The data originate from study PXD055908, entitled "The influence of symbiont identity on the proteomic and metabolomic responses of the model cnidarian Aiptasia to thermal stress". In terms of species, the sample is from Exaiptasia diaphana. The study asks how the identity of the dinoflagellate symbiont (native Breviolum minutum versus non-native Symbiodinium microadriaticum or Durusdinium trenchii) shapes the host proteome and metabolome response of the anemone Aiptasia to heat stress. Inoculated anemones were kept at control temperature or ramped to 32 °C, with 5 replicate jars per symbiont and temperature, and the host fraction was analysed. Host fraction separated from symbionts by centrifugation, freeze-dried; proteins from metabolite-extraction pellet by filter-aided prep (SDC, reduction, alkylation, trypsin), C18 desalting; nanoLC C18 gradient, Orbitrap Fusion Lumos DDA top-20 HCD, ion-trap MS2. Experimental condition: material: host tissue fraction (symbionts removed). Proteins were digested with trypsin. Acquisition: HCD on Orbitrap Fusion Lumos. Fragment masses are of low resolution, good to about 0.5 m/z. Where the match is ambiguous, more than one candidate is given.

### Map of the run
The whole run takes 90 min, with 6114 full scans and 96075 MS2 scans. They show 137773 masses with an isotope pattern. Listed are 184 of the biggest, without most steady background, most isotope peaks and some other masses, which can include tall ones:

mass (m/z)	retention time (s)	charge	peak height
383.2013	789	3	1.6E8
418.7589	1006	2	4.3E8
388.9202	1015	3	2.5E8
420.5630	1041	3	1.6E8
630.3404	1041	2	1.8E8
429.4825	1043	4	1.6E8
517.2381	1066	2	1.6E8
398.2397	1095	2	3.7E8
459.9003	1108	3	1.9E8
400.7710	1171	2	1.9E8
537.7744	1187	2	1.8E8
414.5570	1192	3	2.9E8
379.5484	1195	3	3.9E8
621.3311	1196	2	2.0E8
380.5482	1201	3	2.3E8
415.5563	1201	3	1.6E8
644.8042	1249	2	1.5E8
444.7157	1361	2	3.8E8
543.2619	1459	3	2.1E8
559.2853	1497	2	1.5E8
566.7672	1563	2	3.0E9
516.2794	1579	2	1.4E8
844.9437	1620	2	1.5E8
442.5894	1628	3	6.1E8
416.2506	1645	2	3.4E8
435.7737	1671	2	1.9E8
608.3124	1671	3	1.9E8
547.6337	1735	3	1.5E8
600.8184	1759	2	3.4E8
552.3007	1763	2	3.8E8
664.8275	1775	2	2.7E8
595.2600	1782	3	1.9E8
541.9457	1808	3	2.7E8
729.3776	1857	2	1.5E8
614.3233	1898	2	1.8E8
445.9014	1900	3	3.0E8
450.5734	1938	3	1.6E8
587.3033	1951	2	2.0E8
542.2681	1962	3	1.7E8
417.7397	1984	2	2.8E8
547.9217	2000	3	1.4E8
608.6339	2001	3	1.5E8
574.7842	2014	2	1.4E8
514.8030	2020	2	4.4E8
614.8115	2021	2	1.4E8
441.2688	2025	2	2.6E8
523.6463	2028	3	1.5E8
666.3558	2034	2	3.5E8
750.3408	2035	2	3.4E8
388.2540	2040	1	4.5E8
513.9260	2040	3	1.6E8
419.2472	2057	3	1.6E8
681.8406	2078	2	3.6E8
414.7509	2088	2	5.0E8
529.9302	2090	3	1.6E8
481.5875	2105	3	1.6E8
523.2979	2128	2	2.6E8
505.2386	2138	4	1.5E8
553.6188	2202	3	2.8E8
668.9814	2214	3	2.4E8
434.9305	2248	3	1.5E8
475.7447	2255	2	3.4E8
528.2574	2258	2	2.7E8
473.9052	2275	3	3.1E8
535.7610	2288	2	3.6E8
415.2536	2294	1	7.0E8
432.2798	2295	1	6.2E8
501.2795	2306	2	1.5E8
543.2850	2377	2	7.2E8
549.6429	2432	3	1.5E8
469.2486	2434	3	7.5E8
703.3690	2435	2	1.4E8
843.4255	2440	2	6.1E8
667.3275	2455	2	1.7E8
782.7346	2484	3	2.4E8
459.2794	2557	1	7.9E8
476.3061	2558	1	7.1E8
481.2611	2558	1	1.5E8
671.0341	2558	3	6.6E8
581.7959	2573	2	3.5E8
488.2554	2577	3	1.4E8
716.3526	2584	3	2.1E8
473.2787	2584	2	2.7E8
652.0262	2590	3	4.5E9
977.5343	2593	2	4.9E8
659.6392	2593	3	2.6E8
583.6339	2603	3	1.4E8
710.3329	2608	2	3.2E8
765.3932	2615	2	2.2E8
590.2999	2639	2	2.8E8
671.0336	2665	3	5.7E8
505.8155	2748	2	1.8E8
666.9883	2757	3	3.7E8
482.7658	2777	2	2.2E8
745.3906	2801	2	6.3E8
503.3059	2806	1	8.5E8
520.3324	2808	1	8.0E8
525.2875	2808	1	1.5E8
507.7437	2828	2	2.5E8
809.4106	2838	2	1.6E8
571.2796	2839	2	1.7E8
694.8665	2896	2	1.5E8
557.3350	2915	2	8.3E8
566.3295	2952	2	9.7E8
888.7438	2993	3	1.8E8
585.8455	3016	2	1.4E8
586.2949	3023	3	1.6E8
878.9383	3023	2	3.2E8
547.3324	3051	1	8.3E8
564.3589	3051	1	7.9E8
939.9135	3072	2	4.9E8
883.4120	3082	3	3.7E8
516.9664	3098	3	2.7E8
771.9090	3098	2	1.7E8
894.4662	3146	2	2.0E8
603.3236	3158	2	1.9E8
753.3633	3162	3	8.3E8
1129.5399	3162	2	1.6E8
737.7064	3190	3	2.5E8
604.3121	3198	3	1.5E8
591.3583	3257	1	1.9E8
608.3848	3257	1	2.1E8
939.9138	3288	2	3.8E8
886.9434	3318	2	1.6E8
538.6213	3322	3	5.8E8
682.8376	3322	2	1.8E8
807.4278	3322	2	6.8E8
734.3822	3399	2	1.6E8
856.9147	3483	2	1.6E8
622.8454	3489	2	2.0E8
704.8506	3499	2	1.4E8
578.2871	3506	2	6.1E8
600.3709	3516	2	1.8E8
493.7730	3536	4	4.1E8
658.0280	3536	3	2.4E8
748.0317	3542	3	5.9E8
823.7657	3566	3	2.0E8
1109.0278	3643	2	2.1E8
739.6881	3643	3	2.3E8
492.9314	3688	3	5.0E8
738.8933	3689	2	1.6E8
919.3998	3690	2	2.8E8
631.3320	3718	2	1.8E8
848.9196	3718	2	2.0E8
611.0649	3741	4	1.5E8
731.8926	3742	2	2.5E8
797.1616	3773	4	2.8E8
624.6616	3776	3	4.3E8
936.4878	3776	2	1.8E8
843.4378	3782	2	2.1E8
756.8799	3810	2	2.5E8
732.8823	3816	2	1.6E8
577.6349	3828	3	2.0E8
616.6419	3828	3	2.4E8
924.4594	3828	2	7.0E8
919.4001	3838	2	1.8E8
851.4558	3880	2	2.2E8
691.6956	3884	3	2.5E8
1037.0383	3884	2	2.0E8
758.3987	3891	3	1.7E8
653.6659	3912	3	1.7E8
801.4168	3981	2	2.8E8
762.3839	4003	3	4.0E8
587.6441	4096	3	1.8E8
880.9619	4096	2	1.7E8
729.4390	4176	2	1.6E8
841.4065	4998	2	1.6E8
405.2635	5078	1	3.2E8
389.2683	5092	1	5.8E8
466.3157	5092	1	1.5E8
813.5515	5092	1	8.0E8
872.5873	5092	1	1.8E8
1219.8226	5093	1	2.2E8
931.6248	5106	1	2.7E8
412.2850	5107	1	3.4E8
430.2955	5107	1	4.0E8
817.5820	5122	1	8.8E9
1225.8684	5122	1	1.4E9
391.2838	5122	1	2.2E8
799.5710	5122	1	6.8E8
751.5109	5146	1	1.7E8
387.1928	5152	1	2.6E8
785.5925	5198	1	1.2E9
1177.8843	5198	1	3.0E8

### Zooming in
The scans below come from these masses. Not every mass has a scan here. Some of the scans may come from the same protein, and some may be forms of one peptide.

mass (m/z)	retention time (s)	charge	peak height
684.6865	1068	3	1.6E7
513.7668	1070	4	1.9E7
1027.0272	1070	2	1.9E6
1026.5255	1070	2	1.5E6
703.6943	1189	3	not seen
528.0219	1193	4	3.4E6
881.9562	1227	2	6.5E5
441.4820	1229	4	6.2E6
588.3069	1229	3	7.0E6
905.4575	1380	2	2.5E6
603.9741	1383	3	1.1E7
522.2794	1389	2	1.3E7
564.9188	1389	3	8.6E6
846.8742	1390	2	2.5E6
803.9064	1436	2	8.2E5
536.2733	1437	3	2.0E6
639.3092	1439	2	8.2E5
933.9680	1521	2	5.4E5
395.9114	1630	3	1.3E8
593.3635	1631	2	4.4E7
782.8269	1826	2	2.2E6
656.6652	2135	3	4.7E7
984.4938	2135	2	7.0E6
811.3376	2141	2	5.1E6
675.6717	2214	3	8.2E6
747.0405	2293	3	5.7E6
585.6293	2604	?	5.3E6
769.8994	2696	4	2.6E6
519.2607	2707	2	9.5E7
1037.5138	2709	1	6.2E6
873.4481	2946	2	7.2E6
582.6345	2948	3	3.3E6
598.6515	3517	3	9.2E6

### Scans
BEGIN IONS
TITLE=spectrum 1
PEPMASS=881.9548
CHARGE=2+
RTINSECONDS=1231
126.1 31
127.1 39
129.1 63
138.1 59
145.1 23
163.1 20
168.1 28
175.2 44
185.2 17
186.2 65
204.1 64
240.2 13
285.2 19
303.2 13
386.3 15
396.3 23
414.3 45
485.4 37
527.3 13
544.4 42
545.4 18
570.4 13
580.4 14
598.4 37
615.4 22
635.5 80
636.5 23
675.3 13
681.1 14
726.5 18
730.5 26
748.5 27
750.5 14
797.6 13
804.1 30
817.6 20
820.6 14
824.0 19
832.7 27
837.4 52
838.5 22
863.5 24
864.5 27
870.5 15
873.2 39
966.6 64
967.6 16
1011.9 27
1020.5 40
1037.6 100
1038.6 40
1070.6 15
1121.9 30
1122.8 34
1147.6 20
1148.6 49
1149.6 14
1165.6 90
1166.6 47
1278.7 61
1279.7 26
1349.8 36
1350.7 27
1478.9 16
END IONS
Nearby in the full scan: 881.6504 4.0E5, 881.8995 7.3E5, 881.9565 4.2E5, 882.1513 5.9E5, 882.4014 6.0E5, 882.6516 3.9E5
Match: VGKEALQAESDGFQKR
ID confidence: 99%
Ion assignments: a2 (129.1) | y1 (175.2) | b3 (285.2) | y2 (303.2) | a4 (386.3) | b4-H2O (396.3) | b4 (414.3) | b5 (485.4) | a6 (570.4) | b6-H2O (580.4) | b6 (598.4) | y5 (635.5) | y5 isotope (636.5) | b7 (726.5) | y6 (750.5) | b8 (797.6) | y14++ (804.1) | y7-NH3 (820.6) | y15++ (832.7) | y7 (837.4) | y7 isotope (838.5) | precursor-H2O++ (873.2) | y8 (966.6) | y8 isotope (967.6) | y9 (1037.6) | y9 isotope (1038.6) | y10-H2O (1147.6) | y10 (1165.6) | y10 isotope (1166.6) | y11 (1278.7) | y11 isotope (1279.7) | y12 (1349.8) | y12 isotope (1350.7) | y13 (1478.9)

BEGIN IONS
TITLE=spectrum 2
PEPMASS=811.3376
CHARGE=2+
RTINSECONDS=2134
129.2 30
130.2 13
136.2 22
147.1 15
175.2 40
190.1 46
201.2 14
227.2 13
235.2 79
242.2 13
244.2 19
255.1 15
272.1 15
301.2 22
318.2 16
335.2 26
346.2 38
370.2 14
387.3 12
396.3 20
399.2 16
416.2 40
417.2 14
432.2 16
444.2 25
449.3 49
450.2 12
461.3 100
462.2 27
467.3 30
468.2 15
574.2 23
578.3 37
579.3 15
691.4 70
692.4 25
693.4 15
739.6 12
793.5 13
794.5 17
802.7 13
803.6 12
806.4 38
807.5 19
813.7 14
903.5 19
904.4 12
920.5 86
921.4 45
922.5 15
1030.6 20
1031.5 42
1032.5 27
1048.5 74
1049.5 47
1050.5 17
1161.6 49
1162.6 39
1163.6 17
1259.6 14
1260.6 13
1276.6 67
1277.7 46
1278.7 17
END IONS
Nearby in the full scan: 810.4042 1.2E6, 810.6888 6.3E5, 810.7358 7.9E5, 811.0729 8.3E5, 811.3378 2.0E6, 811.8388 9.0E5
Match: [+57.0215]-C[+57.0215]QDLQNDLENC[+57.0215]R
ID confidence: 70%
Alternative assignments: something unlisted (30%)
Ion assignments: y1 (175.2) | a1 (190.1) | a2 or y2-NH3 (318.2) | y2 (335.2) | b2 (346.2) | y3-NH3 (432.2) | b3-NH3 (444.2) | y3 (449.3) | y3 isotope (450.2) | b3 (461.3) | b3 isotope (462.2) | b4 (574.2) | y4 (578.3) | y4 isotope (579.3) | y5 (691.4) | y5 isotope (692.4) | precursor-H2O++ (802.7) | y6 (806.4) | y6 isotope (807.5) | y7-NH3 or a7 (903.5) | y7 (920.5) | y7 isotope (921.4) | y8 (1048.5) | y8 isotope (1049.5) | y9 (1161.6) | y9 isotope (1162.6) | y10-NH3 or a10 (1259.6) | y10 (1276.6) | y10 isotope (1277.7)

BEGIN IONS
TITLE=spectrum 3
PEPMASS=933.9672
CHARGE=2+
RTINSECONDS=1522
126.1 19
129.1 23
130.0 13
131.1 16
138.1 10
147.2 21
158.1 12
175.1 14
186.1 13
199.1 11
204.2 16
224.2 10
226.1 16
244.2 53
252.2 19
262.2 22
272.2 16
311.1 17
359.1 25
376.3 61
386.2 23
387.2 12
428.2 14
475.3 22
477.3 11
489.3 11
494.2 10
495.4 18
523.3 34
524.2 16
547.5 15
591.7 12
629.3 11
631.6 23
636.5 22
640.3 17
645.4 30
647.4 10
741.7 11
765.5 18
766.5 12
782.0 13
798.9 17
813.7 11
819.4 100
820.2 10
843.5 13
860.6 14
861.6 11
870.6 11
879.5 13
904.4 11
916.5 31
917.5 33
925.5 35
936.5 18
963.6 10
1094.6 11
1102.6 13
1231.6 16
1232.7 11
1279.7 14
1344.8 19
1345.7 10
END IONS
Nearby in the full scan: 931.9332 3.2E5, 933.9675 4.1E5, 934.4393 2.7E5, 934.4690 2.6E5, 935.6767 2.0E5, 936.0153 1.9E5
Match: [+57.0215]-TINHLENTNQGLVNDK
ID confidence: 70%
Alternative assignments: something unlisted (30%)
Ion assignments: y1-H2O (129.1) | a1 (131.1) | y1 (147.2) | a2 (244.2) | y2 (262.2) | b2 (272.2) | y3 (376.3) | b3 (386.2) | y4 (475.3) | a4 (495.4) | b4 (523.3) | b5 (636.5) | y6 (645.4) | y13++ (741.7) | b6 (765.5) | b7 (879.5) | b8-NH3 (963.6) | b9 (1094.6) | y10 (1102.6) | y11 (1231.6) | y11 isotope (1232.7) | b11 (1279.7) | y12 (1344.8) | y12 isotope (1345.7)

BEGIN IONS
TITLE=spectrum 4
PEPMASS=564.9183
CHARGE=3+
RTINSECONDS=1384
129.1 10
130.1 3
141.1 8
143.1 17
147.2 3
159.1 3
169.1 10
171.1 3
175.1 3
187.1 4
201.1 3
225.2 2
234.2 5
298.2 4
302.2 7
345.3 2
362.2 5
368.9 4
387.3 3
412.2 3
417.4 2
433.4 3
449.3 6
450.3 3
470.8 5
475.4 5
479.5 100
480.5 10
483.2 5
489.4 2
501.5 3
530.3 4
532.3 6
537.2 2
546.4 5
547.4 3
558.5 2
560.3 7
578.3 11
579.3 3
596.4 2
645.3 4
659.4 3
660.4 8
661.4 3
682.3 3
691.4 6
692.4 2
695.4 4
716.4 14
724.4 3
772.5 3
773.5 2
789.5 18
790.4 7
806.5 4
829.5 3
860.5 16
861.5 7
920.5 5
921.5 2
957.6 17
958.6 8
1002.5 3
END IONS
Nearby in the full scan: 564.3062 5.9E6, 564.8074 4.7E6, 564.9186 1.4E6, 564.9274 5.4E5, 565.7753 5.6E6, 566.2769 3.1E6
Match: KC[+57.0215]QDLQNDLENC[+57.0215]R
ID confidence: 99%
Ion assignments: y1 (175.1) | b6++ (387.3) | b3 (417.4) | y3 (449.3) | y3 isotope (450.3) | b4 (532.3) | b9++ (558.5) | y4 (578.3) | y4 isotope (579.3) | b5 (645.3) | y5 (691.4) | y5 isotope (692.4) | y6-NH3 (789.5) | y6-NH3 isotope (790.4) | y6 (806.5) | y7 (920.5) | y7 isotope (921.5) | b8 (1002.5)

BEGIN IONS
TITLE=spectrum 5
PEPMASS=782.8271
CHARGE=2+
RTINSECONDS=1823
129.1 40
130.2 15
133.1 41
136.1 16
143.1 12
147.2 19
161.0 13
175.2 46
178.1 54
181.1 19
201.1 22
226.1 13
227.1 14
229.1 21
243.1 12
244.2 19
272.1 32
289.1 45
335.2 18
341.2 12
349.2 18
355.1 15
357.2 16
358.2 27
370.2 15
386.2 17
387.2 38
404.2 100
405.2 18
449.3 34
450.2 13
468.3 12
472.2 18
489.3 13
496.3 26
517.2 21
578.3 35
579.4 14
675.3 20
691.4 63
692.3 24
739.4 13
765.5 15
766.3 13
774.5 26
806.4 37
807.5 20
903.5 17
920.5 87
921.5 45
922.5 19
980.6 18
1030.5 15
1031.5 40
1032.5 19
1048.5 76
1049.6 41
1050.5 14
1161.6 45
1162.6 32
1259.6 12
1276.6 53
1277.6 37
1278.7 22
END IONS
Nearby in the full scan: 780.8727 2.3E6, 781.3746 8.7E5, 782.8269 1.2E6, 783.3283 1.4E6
Compared with scan 4, the neutral mass is about 128.09 Da lighter. Recurring here: scan 4's y1, y3, y4, y5, y6 and y7. Moved by the same mass: scan 4's b3 to 289.1 (b2 here), b4 to 404.2 (b3 here), b5 to 517.2 (b4 here).
Match: C[+57.0215]QDLQNDLENC[+57.0215]R
ID confidence: 99%
Ion assignments: a1 (133.1) | y1 (175.2) | b2-NH3 (272.1) | b2 (289.1) | y2 (335.2) | b3-H2O (386.2) | b3-NH3 (387.2) | b3 (404.2) | b3 isotope (405.2) | y3 (449.3) | y3 isotope (450.2) | a4 (489.3) | b4 (517.2) | y4 (578.3) | y4 isotope (579.4) | y5 (691.4) | y5 isotope (692.3) | y6 (806.4) | y6 isotope (807.5) | y7-NH3 (903.5) | y7 (920.5) | y7 isotope (921.5) | y8-H2O (1030.5) | y8-NH3 (1031.5) | y8-NH3 isotope (1032.5) | y8 (1048.5) | y8 isotope (1049.6) | y9 (1161.6) | y9 isotope (1162.6) | y10-NH3 (1259.6) | y10 (1276.6) | y10 isotope (1277.6)

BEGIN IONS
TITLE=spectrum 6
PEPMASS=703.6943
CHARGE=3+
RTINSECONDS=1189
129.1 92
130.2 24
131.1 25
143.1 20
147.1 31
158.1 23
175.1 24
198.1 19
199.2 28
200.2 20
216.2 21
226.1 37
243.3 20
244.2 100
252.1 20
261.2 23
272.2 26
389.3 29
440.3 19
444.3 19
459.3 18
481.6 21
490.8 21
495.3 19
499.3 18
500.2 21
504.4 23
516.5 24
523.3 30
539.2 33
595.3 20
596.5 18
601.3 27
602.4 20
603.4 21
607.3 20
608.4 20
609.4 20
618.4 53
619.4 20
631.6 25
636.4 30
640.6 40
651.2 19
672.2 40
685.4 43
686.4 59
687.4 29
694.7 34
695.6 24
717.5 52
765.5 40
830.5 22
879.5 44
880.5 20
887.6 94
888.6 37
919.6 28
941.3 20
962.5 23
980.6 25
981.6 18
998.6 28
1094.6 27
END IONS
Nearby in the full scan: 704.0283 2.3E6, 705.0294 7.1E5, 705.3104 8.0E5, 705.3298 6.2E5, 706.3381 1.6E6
Match: [+57.0215]-TINHLENTNQGLVNDKNK
ID confidence: 45%
Alternative assignments: TINH[+57.0215]LENTNQGLVNDKNK (20%); something unlisted (35%)
Ion assignments (first sequence): y1-H2O (129.1) | a1 or y2++ (131.1) | y1 (147.1) | a2 (244.2) | y2 (261.2) | b2 (272.2) | y3 (389.3) | b7++ (440.3) | y8++ (444.3) | b8++ (490.8) | a4 (495.3) | y4 (504.4) | b4 (523.3) | y5-NH3 (601.3) | a5 (608.4) | y5 (618.4) | b5 (636.4) | b11++ (640.6) | y6 (717.5) | b6 (765.5) | y7 (830.5) | b7 (879.5) | b7 isotope (880.5) | y8 (887.6) | y8 isotope (888.6) | y16++ (919.6) | b8-H2O (962.5) | b8 (980.6) | b8 isotope (981.6) | y9-NH3 (998.6) | b9 (1094.6)

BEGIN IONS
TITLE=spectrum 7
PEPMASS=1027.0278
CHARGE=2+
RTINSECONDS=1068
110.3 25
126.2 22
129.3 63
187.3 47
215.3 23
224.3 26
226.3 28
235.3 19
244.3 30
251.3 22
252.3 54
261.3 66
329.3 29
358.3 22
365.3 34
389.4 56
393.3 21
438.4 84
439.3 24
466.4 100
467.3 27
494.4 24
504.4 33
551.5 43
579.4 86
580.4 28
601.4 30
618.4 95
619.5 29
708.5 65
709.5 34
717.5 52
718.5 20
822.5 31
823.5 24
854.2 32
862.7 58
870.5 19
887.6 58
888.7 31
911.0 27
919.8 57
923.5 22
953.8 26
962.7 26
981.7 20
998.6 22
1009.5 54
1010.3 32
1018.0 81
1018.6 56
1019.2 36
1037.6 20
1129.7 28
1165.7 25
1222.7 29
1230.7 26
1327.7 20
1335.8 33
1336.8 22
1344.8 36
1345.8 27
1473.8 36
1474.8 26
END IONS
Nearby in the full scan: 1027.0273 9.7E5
Match: TINHLENTNQGLVNDKNK selected as M+1
ID confidence: 99%
Ion assignments: imm. H (110.3) | y1-H2O (129.3) | a2 (187.3) | b2 (215.3) | y2 (261.3) | b3 (329.3) | y3 (389.4) | a4 (438.4) | b4 (466.4) | b4 isotope (467.3) | y4 (504.4) | b5 (579.4) | b5 isotope (580.4) | y5 (618.4) | y5 isotope (619.5) | b6 (708.5) | b6 isotope (709.5) | y6 (717.5) | y6 isotope (718.5) | b7 (822.5) | y15++ (862.7) | y8-NH3 (870.5) | y8 (887.6) | y8 isotope (888.7) | y16++ (919.8) | b8 (923.5) | b17++ (953.8) | y9-NH3 (998.6) | precursor-H2O++ (1018.0) | b9 (1037.6) | y10 (1129.7) | b10 (1165.7) | b11 (1222.7) | y11 (1230.7) | y12-NH3 (1327.7) | b12 (1335.8) | b12 isotope (1336.8) | y12 (1344.8) | y12 isotope (1345.8) | y13 (1473.8) | y13 isotope (1474.8)

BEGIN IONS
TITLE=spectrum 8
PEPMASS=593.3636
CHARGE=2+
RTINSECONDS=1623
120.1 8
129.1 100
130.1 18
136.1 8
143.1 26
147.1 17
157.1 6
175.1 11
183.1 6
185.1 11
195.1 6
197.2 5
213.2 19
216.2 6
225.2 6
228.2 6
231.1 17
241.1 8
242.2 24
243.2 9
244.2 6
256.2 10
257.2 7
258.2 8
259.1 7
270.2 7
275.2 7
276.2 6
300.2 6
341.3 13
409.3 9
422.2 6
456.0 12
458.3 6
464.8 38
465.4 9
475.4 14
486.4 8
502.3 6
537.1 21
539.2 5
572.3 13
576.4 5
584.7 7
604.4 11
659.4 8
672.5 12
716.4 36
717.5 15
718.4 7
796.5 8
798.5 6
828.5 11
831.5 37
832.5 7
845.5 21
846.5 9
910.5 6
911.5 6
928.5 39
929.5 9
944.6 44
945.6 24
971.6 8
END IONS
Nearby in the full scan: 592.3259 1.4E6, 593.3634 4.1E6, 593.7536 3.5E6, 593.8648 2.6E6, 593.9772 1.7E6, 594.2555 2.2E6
Match: LKVQIESLQK
ID confidence: 99%
Ion assignments: y1-H2O (129.1) | y1 (147.1) | b2-NH3 (225.2) | b2 (242.2) | y2-NH3 (258.2) | y2 (275.2) | b3 (341.3) | y4-NH3 (458.3) | y4 (475.4) | y9++ (537.1) | y5 (604.4) | y6 (717.5) | y6 isotope (718.4) | b7 (798.5) | y7-NH3 (828.5) | y7 (845.5) | y7 isotope (846.5) | y8 (944.6) | y8 isotope (945.6)

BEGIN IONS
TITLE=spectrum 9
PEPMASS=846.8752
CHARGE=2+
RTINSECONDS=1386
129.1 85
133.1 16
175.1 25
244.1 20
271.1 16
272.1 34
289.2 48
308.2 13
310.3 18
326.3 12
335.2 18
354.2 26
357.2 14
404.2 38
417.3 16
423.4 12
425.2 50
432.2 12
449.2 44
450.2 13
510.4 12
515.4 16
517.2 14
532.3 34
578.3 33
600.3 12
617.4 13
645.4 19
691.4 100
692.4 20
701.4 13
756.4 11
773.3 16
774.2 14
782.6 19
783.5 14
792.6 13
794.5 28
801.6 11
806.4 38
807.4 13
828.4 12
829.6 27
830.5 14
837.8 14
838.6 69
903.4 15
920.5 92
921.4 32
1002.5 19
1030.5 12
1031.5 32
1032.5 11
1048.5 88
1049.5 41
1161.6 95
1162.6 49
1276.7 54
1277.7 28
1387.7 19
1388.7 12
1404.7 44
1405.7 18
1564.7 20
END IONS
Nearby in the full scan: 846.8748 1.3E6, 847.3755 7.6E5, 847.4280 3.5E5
The same neutral mass as scan 4, at another charge and at about the same time. Shared peaks include scan 4's b5, b8, y1, y3, y4, y5, y6 and y7.
Match: KC[+57.0215]QDLQNDLENC[+57.0215]R
ID confidence: 99%
Ion assignments: y1 (175.1) | b2-H2O (271.1) | b2-NH3 (272.1) | b2 (289.2) | y2 (335.2) | b3 (417.3) | y3-NH3 (432.2) | y3 (449.2) | y3 isotope (450.2) | b4-NH3 (515.4) | b4 (532.3) | y4 (578.3) | a5 (617.4) | b5 (645.4) | y5 (691.4) | y5 isotope (692.4) | b6-NH3 (756.4) | b6 (773.3) | y6 (806.4) | y6 isotope (807.4) | precursor-H2O++ (837.8) | y7-NH3 (903.4) | y7 (920.5) | y7 isotope (921.4) | b8 (1002.5) | y8-H2O (1030.5) | y8-NH3 (1031.5) | y8-NH3 isotope (1032.5) | y8 (1048.5) | y8 isotope (1049.5) | y9 (1161.6) | y9 isotope (1162.6) | y10 (1276.7) | y10 isotope (1277.7) | y11-NH3 (1387.7) | y11-NH3 isotope (1388.7) | y11 (1404.7) | y11 isotope (1405.7) | y12 (1564.7)

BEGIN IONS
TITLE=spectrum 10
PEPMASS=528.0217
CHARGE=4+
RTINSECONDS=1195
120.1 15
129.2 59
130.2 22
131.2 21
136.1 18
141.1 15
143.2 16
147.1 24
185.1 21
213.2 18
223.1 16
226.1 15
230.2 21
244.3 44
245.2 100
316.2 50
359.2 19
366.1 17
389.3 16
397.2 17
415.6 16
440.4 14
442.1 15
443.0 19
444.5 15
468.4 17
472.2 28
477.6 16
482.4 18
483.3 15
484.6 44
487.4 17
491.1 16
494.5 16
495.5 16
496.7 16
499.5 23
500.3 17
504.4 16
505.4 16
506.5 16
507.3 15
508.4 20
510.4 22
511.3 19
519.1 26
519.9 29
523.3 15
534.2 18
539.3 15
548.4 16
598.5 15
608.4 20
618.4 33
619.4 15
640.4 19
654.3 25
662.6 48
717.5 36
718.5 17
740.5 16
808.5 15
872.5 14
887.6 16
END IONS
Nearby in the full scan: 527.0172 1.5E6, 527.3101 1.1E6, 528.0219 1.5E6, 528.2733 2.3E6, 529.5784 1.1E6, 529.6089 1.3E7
Match: [+57.0215]-TINHLENTNQGLVNDKNK
ID confidence: 65%
Alternative assignments: TINH[+57.0215]LENTNQGLVNDKNK (10%); something unlisted (25%)
Ion assignments (first sequence): y1-H2O (129.2) | y1 (147.1) | a2 (244.3) | y3 (389.3) | b7++ (440.4) | b8++ (491.1) | y4 (504.4) | y9++ (508.4) | b4 (523.3) | y5 (618.4) | y5 isotope (619.4) | b11++ (640.4) | y6 (717.5) | y6 isotope (718.5) | y8 (887.6)

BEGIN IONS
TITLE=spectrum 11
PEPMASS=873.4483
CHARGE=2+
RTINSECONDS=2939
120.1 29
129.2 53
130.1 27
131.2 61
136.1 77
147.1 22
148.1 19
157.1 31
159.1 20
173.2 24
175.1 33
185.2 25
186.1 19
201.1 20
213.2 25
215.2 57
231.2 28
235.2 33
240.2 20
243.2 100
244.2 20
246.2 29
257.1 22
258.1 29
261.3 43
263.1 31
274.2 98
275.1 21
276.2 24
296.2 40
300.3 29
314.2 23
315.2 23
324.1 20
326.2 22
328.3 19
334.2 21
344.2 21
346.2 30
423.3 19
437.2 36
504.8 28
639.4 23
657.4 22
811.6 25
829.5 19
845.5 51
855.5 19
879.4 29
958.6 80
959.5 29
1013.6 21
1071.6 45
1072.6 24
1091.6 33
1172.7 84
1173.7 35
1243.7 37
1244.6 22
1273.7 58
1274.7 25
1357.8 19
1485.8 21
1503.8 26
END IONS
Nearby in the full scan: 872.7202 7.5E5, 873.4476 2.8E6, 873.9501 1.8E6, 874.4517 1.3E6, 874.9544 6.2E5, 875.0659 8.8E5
Match: IETETTIIRDAGGQLE
ID confidence: 99%
Ion assignments: y1 (148.1) | a2 (215.2) | b2 (243.2) | y2 (261.3) | b3-H2O (326.2) | b3 (344.2) | y8++ (423.3) | b6-H2O (657.4) | y8 (845.5) | y9 (958.6) | y9 isotope (959.5) | y10 (1071.6) | y10 isotope (1072.6) | y11 (1172.7) | y11 isotope (1173.7) | b11 (1243.7) | b11 isotope (1244.6) | y12 (1273.7) | y12 isotope (1274.7) | b13 (1357.8) | b14 (1485.8) | y14 (1503.8)

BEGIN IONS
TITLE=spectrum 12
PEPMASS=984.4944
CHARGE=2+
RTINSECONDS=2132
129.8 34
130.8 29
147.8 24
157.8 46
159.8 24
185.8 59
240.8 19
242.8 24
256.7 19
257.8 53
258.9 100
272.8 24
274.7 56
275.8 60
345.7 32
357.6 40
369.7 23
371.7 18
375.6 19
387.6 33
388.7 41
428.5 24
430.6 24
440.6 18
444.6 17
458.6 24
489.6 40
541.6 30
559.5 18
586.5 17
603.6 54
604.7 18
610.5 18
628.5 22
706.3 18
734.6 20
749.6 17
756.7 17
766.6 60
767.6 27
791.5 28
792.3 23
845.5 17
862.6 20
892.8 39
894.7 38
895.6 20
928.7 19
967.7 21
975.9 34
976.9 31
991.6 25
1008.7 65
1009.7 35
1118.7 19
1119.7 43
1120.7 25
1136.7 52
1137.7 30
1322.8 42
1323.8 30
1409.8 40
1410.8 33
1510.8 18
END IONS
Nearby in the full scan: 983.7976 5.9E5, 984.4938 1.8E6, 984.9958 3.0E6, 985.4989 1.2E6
Match: LASDATSWQNKYNTLQK
ID confidence: 99%
Ion assignments: y3 (388.7) | b5 (458.6) | y4 (489.6) | b6-H2O (541.6) | b6 (559.5) | y5-NH3 (586.5) | y5 (603.6) | y5 isotope (604.7) | b7-H2O (628.5) | y6-NH3 (749.6) | y6 (766.6) | y6 isotope (767.6) | y15++ (892.8) | y7 (894.7) | y7 isotope (895.6) | precursor-H2O++ (975.9) | y8-NH3 (991.6) | y8 (1008.7) | y8 isotope (1009.7) | y9-H2O (1118.7) | y9 (1136.7) | y9 isotope (1137.7) | y10 (1322.8) | y10 isotope (1323.8) | y11 (1409.8) | y11 isotope (1410.8) | y12 (1510.8)

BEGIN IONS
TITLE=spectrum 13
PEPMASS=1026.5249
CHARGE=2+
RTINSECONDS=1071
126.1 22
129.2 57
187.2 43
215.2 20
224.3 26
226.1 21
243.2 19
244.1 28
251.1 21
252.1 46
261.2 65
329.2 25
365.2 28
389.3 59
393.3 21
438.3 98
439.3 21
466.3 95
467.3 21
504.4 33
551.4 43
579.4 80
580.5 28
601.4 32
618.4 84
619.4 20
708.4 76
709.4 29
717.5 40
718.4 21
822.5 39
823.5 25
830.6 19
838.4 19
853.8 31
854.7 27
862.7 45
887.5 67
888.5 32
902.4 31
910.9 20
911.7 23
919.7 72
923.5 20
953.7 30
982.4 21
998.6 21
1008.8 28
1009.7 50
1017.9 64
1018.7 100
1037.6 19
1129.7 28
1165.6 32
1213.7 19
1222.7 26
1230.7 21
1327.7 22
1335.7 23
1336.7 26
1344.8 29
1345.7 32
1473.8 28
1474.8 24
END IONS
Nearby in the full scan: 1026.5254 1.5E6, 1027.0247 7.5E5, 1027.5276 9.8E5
Match: TINHLENTNQGLVNDKNK
ID confidence: 99%
Ion assignments: y1-H2O (129.2) | a2 (187.2) | b2 (215.2) | y2-H2O (243.2) | y2-NH3 (244.1) | y2 (261.2) | b3 (329.2) | y3 (389.3) | a4 (438.3) | b4 (466.3) | b4 isotope (467.3) | y4 (504.4) | b5 (579.4) | b5 isotope (580.5) | y5-NH3 (601.4) | y5 (618.4) | y5 isotope (619.4) | b6 (708.4) | b6 isotope (709.4) | y6 (717.5) | y6 isotope (718.4) | b7 (822.5) | b7 isotope (823.5) | y7 (830.6) | y15++ (862.7) | y8 (887.5) | y8 isotope (888.5) | y16++ (919.7) | b8 (923.5) | b17++ (953.7) | y9-NH3 (998.6) | precursor-H2O++ (1017.9) | b9 (1037.6) | y10 (1129.7) | b10 (1165.6) | y11-NH3 (1213.7) | b11 (1222.7) | y11 (1230.7) | y12-NH3 (1327.7) | b12 (1335.7) | y12 (1344.8) | y13 (1473.8) | y13 isotope (1474.8)

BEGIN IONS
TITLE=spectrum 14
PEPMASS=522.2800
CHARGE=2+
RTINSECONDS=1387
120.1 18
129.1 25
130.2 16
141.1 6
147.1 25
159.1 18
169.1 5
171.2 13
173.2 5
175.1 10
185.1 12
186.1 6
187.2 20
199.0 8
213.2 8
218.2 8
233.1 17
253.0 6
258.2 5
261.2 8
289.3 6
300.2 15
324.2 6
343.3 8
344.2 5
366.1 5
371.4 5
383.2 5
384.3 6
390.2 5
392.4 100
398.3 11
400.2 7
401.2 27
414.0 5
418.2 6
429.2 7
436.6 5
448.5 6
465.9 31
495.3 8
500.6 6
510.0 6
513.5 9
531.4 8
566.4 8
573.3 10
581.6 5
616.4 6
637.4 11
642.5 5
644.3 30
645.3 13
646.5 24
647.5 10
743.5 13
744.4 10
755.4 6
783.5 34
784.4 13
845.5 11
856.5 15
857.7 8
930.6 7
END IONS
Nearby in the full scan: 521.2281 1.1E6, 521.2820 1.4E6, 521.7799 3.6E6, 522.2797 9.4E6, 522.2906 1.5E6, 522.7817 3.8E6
Match: LFHDLEAAK
ID confidence: 99%
Ion assignments: imm. F (120.1) | y1-H2O (129.1) | y1 (147.1) | y2 (218.2) | a2 (233.1) | b2 (261.2) | y3 (289.3) | y7++ (392.4) | b3 (398.3) | y4-H2O (400.2) | y4-NH3 (401.2) | y4 (418.2) | y8++ (465.9) | b4-H2O (495.3) | precursor-H2O++ (513.5) | y5 (531.4) | y6 (646.5) | y6 isotope (647.5) | b6 (755.4) | y7 (783.5) | y7 isotope (784.4) | y8 (930.6)

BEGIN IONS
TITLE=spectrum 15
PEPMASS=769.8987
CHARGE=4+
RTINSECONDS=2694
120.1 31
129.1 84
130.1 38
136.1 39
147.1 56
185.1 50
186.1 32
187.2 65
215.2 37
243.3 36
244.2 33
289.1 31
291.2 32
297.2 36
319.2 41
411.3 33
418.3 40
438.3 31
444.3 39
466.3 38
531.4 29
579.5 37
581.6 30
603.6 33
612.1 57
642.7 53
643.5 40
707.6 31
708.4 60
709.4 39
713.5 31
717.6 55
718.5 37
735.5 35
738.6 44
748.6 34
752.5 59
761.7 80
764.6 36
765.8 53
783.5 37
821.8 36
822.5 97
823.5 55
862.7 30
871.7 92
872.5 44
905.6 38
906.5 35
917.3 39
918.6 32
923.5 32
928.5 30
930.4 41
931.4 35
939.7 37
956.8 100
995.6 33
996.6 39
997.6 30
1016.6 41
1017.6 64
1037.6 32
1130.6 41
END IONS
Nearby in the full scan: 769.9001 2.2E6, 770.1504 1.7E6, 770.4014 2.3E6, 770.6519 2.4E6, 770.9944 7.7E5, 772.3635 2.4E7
Compared with scan 13, this peptide measures about 1024.53 Da heavier. The peaks in common include that scan's b2, b4, b6, b8 and b9.
Match: TINHLENTNQGLVNDKNKLFHDLEAAK
ID confidence: 99%
Ion assignments: imm. F (120.1) | y1-H2O (129.1) | y1 (147.1) | a2 (187.2) | b2 (215.2) | y3 (289.1) | y4 (418.3) | b4 (466.3) | y5 (531.4) | b6 (708.4) | y7 (783.5) | y14++ (821.8) | y15++ (871.7) | b8 (923.5) | y8 (930.4) | y17++ (956.8) | b18++ (1017.6) | b9 (1037.6)

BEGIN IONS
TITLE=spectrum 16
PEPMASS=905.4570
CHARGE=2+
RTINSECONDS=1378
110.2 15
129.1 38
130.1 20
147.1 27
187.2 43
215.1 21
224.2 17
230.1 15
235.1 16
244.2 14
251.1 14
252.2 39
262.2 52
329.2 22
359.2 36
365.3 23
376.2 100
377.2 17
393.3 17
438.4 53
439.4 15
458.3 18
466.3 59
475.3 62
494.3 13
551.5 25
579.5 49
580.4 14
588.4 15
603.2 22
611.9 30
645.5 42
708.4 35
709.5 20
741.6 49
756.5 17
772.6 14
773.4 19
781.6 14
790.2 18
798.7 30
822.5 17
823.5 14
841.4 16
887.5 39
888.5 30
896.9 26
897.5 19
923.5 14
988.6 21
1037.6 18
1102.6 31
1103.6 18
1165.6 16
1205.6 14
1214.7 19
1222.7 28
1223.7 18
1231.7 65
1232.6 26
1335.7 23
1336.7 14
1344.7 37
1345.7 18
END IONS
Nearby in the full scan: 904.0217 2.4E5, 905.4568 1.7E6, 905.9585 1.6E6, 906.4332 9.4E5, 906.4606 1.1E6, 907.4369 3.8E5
Relative to scan 13, the neutral mass is about 242.14 Da lighter. Recurring here: that scan's b5, b6, b7, b8, b9, b10, b11 and b12. Moved by the same mass: that scan's y3 to 147.1 (y1 here), y4 to 262.2 (y2 here), y5 to 376.2 (y3 here), y6 to 475.3 (y4 here), y7 to 588.4 (y5 here).
Match: TINHLENTNQGLVNDK
ID confidence: 99%
Ion assignments: imm. H (110.2) | y1-H2O (129.1) | y1 (147.1) | a2 (187.2) | b2 (215.1) | y2-H2O (244.2) | y2 (262.2) | b3 (329.2) | y3-NH3 (359.2) | y3 (376.2) | y3 isotope (377.2) | y4-NH3 (458.3) | b4 (466.3) | y4 (475.3) | a5 (551.5) | b5 (579.5) | b5 isotope (580.4) | y5 (588.4) | b11++ (611.9) | y6 (645.5) | b6 (708.4) | b6 isotope (709.5) | y13++ (741.6) | y7-NH3 (756.5) | y7 (773.4) | y14++ (798.7) | b7 (822.5) | y8 (887.5) | b8 (923.5) | y9 (988.6) | b9 (1037.6) | y10 (1102.6) | y10 isotope (1103.6) | b10 (1165.6) | b11-NH3 (1205.6) | y11-NH3 (1214.7) | b11 (1222.7) | b11 isotope (1223.7) | y11 (1231.7) | y11 isotope (1232.6) | b12 (1335.7) | b12 isotope (1336.7) | y12 (1344.7) | y12 isotope (1345.7)

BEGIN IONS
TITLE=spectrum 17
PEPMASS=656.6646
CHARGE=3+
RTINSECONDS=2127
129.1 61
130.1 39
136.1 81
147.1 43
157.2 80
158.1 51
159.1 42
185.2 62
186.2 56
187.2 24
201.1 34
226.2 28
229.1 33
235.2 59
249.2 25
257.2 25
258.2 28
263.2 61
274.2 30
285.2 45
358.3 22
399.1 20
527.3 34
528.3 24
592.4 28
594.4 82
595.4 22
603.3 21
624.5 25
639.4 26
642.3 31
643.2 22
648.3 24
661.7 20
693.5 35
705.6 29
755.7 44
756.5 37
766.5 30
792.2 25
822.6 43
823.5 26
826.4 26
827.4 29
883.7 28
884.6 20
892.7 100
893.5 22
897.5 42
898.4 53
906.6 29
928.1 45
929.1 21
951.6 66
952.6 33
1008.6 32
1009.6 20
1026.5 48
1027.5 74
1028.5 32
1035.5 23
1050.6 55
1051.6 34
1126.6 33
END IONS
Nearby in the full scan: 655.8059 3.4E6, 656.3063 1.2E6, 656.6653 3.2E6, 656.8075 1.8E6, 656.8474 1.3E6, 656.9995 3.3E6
Same neutral mass as scan 12, in a different charge state and at about the same time. Recurring here: scan 12's y5, y6, y8 and y15++.
Match: LASDATSWQNKYNTLQK
ID confidence: 99%
Ion assignments: y1-H2O (129.1) | imm. Y (136.1) | y1 (147.1) | a2 (157.2) | b2 (185.2) | y2-H2O (257.2) | y2-NH3 (258.2) | y5 (603.3) | y10++ (661.7) | y11++ (705.6) | y12++ (755.7) | y6 (766.5) | y15++ (892.7) | y16++ (928.1) | y8 (1008.6) | y8 isotope (1009.6)

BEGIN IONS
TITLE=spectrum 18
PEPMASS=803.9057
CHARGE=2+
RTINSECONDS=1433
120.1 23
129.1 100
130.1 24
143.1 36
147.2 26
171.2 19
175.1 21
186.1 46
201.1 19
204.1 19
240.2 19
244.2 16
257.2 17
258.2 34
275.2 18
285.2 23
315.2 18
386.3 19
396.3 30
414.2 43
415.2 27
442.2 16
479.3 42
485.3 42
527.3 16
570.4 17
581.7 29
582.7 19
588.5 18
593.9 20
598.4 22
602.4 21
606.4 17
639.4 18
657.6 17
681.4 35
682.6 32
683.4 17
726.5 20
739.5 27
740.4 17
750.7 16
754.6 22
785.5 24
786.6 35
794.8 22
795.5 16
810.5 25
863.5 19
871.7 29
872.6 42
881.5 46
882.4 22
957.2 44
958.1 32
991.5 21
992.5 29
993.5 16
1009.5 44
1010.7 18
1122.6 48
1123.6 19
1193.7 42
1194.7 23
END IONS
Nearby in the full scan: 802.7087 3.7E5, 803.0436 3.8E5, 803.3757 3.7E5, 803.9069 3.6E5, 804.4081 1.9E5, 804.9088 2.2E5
Relative to scan 1, this peptide measures about 156.10 Da lighter. The peaks in common include that scan's b3, b4, b5, b6 and b7. Moved by the same mass: that scan's y2 to 147.2 (y1 here), y5 to 479.3 (y4 here), y7 to 681.4 (y6 here), y8 to 810.5 (y7 here), y9 to 881.5 (y8 here).
Match: VGKEALQAESDGFQK
ID confidence: 99%
Ion assignments: imm. F (120.1) | a2 (129.1) | y1 (147.2) | y2-H2O or a3 (257.2) | y2-NH3 (258.2) | y2 (275.2) | b3 (285.2) | a4 (386.3) | b4-H2O (396.3) | b4 (414.2) | y4 (479.3) | b5 (485.3) | a6 (570.4) | b6 (598.4) | y6 (681.4) | b7 (726.5) | y14++ (754.6) | y7 (810.5) | y8 (881.5) | y8 isotope (882.4) | y9-H2O (991.5) | y9-NH3 (992.5) | y9-NH3 isotope (993.5) | y9 (1009.5) | y9 isotope (1010.7) | y10 (1122.6) | y10 isotope (1123.6) | y11 (1193.7) | y11 isotope (1194.7)

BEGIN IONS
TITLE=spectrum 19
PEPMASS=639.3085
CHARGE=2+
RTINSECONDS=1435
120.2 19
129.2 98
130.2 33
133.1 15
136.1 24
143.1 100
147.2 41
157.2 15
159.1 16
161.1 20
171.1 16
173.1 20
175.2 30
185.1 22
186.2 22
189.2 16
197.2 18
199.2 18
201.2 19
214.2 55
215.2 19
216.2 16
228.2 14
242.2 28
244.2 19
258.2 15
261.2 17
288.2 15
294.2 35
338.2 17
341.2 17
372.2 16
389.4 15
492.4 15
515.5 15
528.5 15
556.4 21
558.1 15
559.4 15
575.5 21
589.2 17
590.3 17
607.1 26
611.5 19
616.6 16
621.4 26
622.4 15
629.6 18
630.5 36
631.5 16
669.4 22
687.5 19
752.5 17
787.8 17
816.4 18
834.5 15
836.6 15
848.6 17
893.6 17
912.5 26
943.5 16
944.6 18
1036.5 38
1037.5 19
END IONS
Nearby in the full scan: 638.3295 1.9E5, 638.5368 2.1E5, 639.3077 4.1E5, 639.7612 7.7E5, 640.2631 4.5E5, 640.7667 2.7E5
Match: [+57.0215]-LASDATSWQNK
ID confidence: 85%
Alternative assignments: something unlisted (15%)
Ion assignments: y1-H2O (129.2) | a1 (143.1) | y1 (147.2) | imm. W (159.1) | b1 (171.1) | a2 (214.2) | b2 (242.2) | y2-NH3 (244.2) | y2 (261.2) | y3-NH3 (372.2) | y3 (389.4) | y4 (575.5) | b6 (616.6) | precursor-H2O++ (630.5) | y7 (834.5) | y9 (1036.5) | y9 isotope (1037.5)

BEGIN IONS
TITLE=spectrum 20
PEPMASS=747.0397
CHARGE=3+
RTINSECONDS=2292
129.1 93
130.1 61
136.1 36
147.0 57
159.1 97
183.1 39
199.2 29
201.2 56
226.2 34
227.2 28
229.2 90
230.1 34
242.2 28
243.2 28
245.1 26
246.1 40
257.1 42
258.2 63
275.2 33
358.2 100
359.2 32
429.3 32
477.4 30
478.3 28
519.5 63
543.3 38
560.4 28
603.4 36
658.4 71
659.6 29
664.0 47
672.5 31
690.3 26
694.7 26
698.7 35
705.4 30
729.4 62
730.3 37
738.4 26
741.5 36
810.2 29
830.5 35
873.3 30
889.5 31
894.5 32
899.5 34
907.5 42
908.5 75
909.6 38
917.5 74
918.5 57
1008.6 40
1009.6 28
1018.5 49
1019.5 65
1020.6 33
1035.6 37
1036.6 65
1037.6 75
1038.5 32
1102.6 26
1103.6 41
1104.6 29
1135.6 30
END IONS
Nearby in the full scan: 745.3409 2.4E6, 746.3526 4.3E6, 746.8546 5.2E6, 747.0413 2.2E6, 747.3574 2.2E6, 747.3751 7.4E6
Relative to scan 12, this peptide measures about 271.12 Da heavier. The peaks in common include scan 12's y5, y7 and y8. Moved by the same mass: scan 12's b5 to 729.4 (b7 here), b6 to 830.5 (b8 here).
Match: DRLASDATSWQNKYNTLQK
ID confidence: 99%
Ion assignments: y1-H2O (129.1) | imm. Y (136.1) | y1 (147.0) | imm. W (159.1) | y2 (275.2) | y5 (603.4) | b6 (658.4) | b6 isotope (659.6) | y11++ (705.4) | b7 (729.4) | b7 isotope (730.3) | b14-H2O++ (810.2) | b8 (830.5) | y7 (894.5) | b9 (917.5) | y8 (1008.6) | y8 isotope (1009.6) | b10 (1103.6) | b10 isotope (1104.6)

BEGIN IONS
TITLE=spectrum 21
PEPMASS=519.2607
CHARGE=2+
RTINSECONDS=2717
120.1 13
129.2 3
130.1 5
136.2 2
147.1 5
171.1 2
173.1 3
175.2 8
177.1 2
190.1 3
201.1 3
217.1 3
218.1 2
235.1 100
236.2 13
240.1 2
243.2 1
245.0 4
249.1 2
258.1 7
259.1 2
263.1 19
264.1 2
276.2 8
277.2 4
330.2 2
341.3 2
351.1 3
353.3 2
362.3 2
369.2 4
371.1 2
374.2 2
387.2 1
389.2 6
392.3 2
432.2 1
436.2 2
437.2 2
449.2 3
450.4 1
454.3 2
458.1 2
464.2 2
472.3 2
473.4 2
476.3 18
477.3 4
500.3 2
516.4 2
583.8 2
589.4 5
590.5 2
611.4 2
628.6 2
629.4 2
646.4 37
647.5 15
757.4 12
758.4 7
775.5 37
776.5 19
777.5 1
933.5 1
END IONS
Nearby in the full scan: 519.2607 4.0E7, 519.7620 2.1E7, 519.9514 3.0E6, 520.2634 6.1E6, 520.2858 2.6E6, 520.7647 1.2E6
Match: DFEGISLEK
ID confidence: 99%
Ion assignments: imm. F (120.1) | y1-H2O (129.2) | y1-NH3 (130.1) | y1 (147.1) | a2 (235.1) | b2-H2O (245.0) | y2-H2O (258.1) | b2 (263.1) | y2 (276.2) | y3 (389.2) | b3 (392.3) | b4 (449.2) | y4 (476.3) | y4 isotope (477.3) | y5 (589.4) | y5 isotope (590.5) | y6 (646.4) | y6 isotope (647.5) | y7-H2O (757.4) | y7 (775.5) | y7 isotope (776.5)

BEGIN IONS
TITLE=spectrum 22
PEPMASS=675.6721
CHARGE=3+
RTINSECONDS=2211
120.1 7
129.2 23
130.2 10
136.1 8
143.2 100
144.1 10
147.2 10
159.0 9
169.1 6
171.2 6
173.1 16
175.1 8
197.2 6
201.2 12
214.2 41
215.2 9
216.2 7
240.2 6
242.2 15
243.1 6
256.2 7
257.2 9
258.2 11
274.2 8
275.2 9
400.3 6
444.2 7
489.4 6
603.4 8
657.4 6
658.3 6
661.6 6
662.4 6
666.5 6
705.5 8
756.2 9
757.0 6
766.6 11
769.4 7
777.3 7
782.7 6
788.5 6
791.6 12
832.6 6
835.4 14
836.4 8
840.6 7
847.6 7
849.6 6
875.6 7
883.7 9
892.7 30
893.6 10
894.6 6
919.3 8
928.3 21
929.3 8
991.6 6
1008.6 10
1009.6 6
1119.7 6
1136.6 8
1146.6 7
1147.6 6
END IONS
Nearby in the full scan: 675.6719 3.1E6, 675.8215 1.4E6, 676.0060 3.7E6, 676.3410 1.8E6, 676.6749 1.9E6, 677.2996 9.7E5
Compared with scan 12, this peptide measures about 57.02 Da heavier. The peaks in common include that scan's y4, y5, y6, y8, y9 and y15++.
Match: [+57.0215]-LASDATSWQNKYNTLQK
ID confidence: 85%
Alternative assignments: something unlisted (15%)
Ion assignments: y1-H2O (129.2) | imm. Y (136.1) | a1 (143.2) | y1 (147.2) | imm. W (159.0) | b1 (171.2) | a2 (214.2) | b2 (242.2) | y2-H2O (257.2) | y2-NH3 or b5++ (258.2) | y2 (275.2) | b4 (444.2) | y4 (489.4) | y5 (603.4) | y11++ (705.5) | y12++ (756.2) | y6 (766.6) | y13++ (791.6) | y15++ (892.7) | y16++ (928.3) | y8 (1008.6) | y8 isotope (1009.6) | y9 (1136.6)

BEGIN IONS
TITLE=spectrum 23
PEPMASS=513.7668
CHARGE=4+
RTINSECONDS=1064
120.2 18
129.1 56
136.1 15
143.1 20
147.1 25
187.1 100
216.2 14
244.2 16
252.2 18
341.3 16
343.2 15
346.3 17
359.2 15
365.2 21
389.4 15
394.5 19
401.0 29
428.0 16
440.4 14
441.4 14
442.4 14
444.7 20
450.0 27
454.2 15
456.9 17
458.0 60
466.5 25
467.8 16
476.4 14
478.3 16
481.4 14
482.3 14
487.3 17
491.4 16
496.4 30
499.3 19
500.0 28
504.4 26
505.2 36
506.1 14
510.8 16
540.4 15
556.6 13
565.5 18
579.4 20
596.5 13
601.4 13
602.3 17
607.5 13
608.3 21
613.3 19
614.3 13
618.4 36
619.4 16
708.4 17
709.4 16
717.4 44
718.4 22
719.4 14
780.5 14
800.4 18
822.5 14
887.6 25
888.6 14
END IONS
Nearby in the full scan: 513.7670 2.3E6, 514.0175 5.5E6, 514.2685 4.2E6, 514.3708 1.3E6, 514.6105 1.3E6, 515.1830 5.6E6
The same neutral mass as scan 13, at another charge and at about the same time. The peaks in common include that scan's b5, b6, b7, y3, y4, y5, y6 and y8.
Match: TINHLENTNQGLVNDKNK
ID confidence: 99%
Ion assignments: y1-H2O (129.1) | y1 (147.1) | a2 (187.1) | y3 (389.4) | y4-NH3 (487.3) | y4 (504.4) | y10++ (565.5) | b5 (579.4) | y5-NH3 (601.4) | y5 (618.4) | y5 isotope (619.4) | b6 (708.4) | y6 (717.4) | y6 isotope (718.4) | b7 (822.5) | y8 (887.6) | y8 isotope (888.6)

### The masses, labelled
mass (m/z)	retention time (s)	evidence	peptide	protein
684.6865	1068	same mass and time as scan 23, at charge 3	TINHLENTNQGLVNDKNK	Uncharacterized protein (A0A913WWE5)
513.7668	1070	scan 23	TINHLENTNQGLVNDKNK	Uncharacterized protein (A0A913WWE5)
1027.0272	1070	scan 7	TINHLENTNQGLVNDKNK selected as M+1	Uncharacterized protein (A0A913WWE5)
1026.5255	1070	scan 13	TINHLENTNQGLVNDKNK	Uncharacterized protein (A0A913WWE5)
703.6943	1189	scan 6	[+57.0215]-TINHLENTNQGLVNDKNK (only a guess)	Uncharacterized protein (A0A913WWE5), if the peptide is right
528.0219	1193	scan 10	[+57.0215]-TINHLENTNQGLVNDKNK (uncertain)	Uncharacterized protein (A0A913WWE5), if the peptide is right
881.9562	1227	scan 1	VGKEALQAESDGFQKR	Uncharacterized protein (A0A913WWE5)
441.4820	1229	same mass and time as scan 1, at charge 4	VGKEALQAESDGFQKR	Uncharacterized protein (A0A913WWE5)
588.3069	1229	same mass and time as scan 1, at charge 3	VGKEALQAESDGFQKR	Uncharacterized protein (A0A913WWE5)
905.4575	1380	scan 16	TINHLENTNQGLVNDK	Uncharacterized protein (A0A913WWE5)
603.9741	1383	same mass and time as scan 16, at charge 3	TINHLENTNQGLVNDK	Uncharacterized protein (A0A913WWE5)
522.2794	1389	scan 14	LFHDLEAAK	Uncharacterized protein (A0A913WWE5)
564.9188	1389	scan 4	KC[+57.0215]QDLQNDLENC[+57.0215]R	Uncharacterized protein (A0A913WWE5)
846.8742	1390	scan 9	KC[+57.0215]QDLQNDLENC[+57.0215]R	Uncharacterized protein (A0A913WWE5)
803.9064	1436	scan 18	VGKEALQAESDGFQK	Uncharacterized protein (A0A913WWE5)
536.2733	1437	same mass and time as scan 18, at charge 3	VGKEALQAESDGFQK	Uncharacterized protein (A0A913WWE5)
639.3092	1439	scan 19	[+57.0215]-LASDATSWQNK	Uncharacterized protein (A0A913WWE5)
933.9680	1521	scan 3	[+57.0215]-TINHLENTNQGLVNDK (uncertain)	Uncharacterized protein (A0A913WWE5), if the peptide is right
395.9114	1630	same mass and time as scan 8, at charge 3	LKVQIESLQK	Uncharacterized protein (A0A913WWE5)
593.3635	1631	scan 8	LKVQIESLQK	Uncharacterized protein (A0A913WWE5)
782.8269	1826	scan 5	C[+57.0215]QDLQNDLENC[+57.0215]R	Uncharacterized protein (A0A913WWE5)
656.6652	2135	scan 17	LASDATSWQNKYNTLQK	Uncharacterized protein (A0A913WWE5)
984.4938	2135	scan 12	LASDATSWQNKYNTLQK	Uncharacterized protein (A0A913WWE5)
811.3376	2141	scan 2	[+57.0215]-C[+57.0215]QDLQNDLENC[+57.0215]R (uncertain)	Uncharacterized protein (A0A913WWE5), if the peptide is right
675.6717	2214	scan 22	[+57.0215]-LASDATSWQNKYNTLQK	Uncharacterized protein (A0A913WWE5)
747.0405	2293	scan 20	DRLASDATSWQNKYNTLQK	Uncharacterized protein (A0A913WWE5)
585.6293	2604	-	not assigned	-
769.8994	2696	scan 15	TINHLENTNQGLVNDKNKLFHDLEAAK	Uncharacterized protein (A0A913WWE5)
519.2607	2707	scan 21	DFEGISLEK	Uncharacterized protein (A0A913WWE5)
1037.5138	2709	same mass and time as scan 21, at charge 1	DFEGISLEK	Uncharacterized protein (A0A913WWE5)
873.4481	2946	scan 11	IETETTIIRDAGGQLE	Uncharacterized protein (A0A913WWE5)
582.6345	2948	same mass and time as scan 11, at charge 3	IETETTIIRDAGGQLE	Uncharacterized protein (A0A913WWE5)
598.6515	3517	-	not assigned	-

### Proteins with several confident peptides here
- Scans 1, 4, 5, 7, 8, 9, 11, 12, 13, 14, 15, 16, 17, 18, 19, 20, 21, 22 and 23: 14 peptides of Uncharacterized protein (A0A913WWE5). These scans cover residues 2359-2368, 2380-2395, 2417-2444, 2457-2483 and 2485-2513 of its 2825 residues. Scans 2, 3, 6 and 10 may belong here too.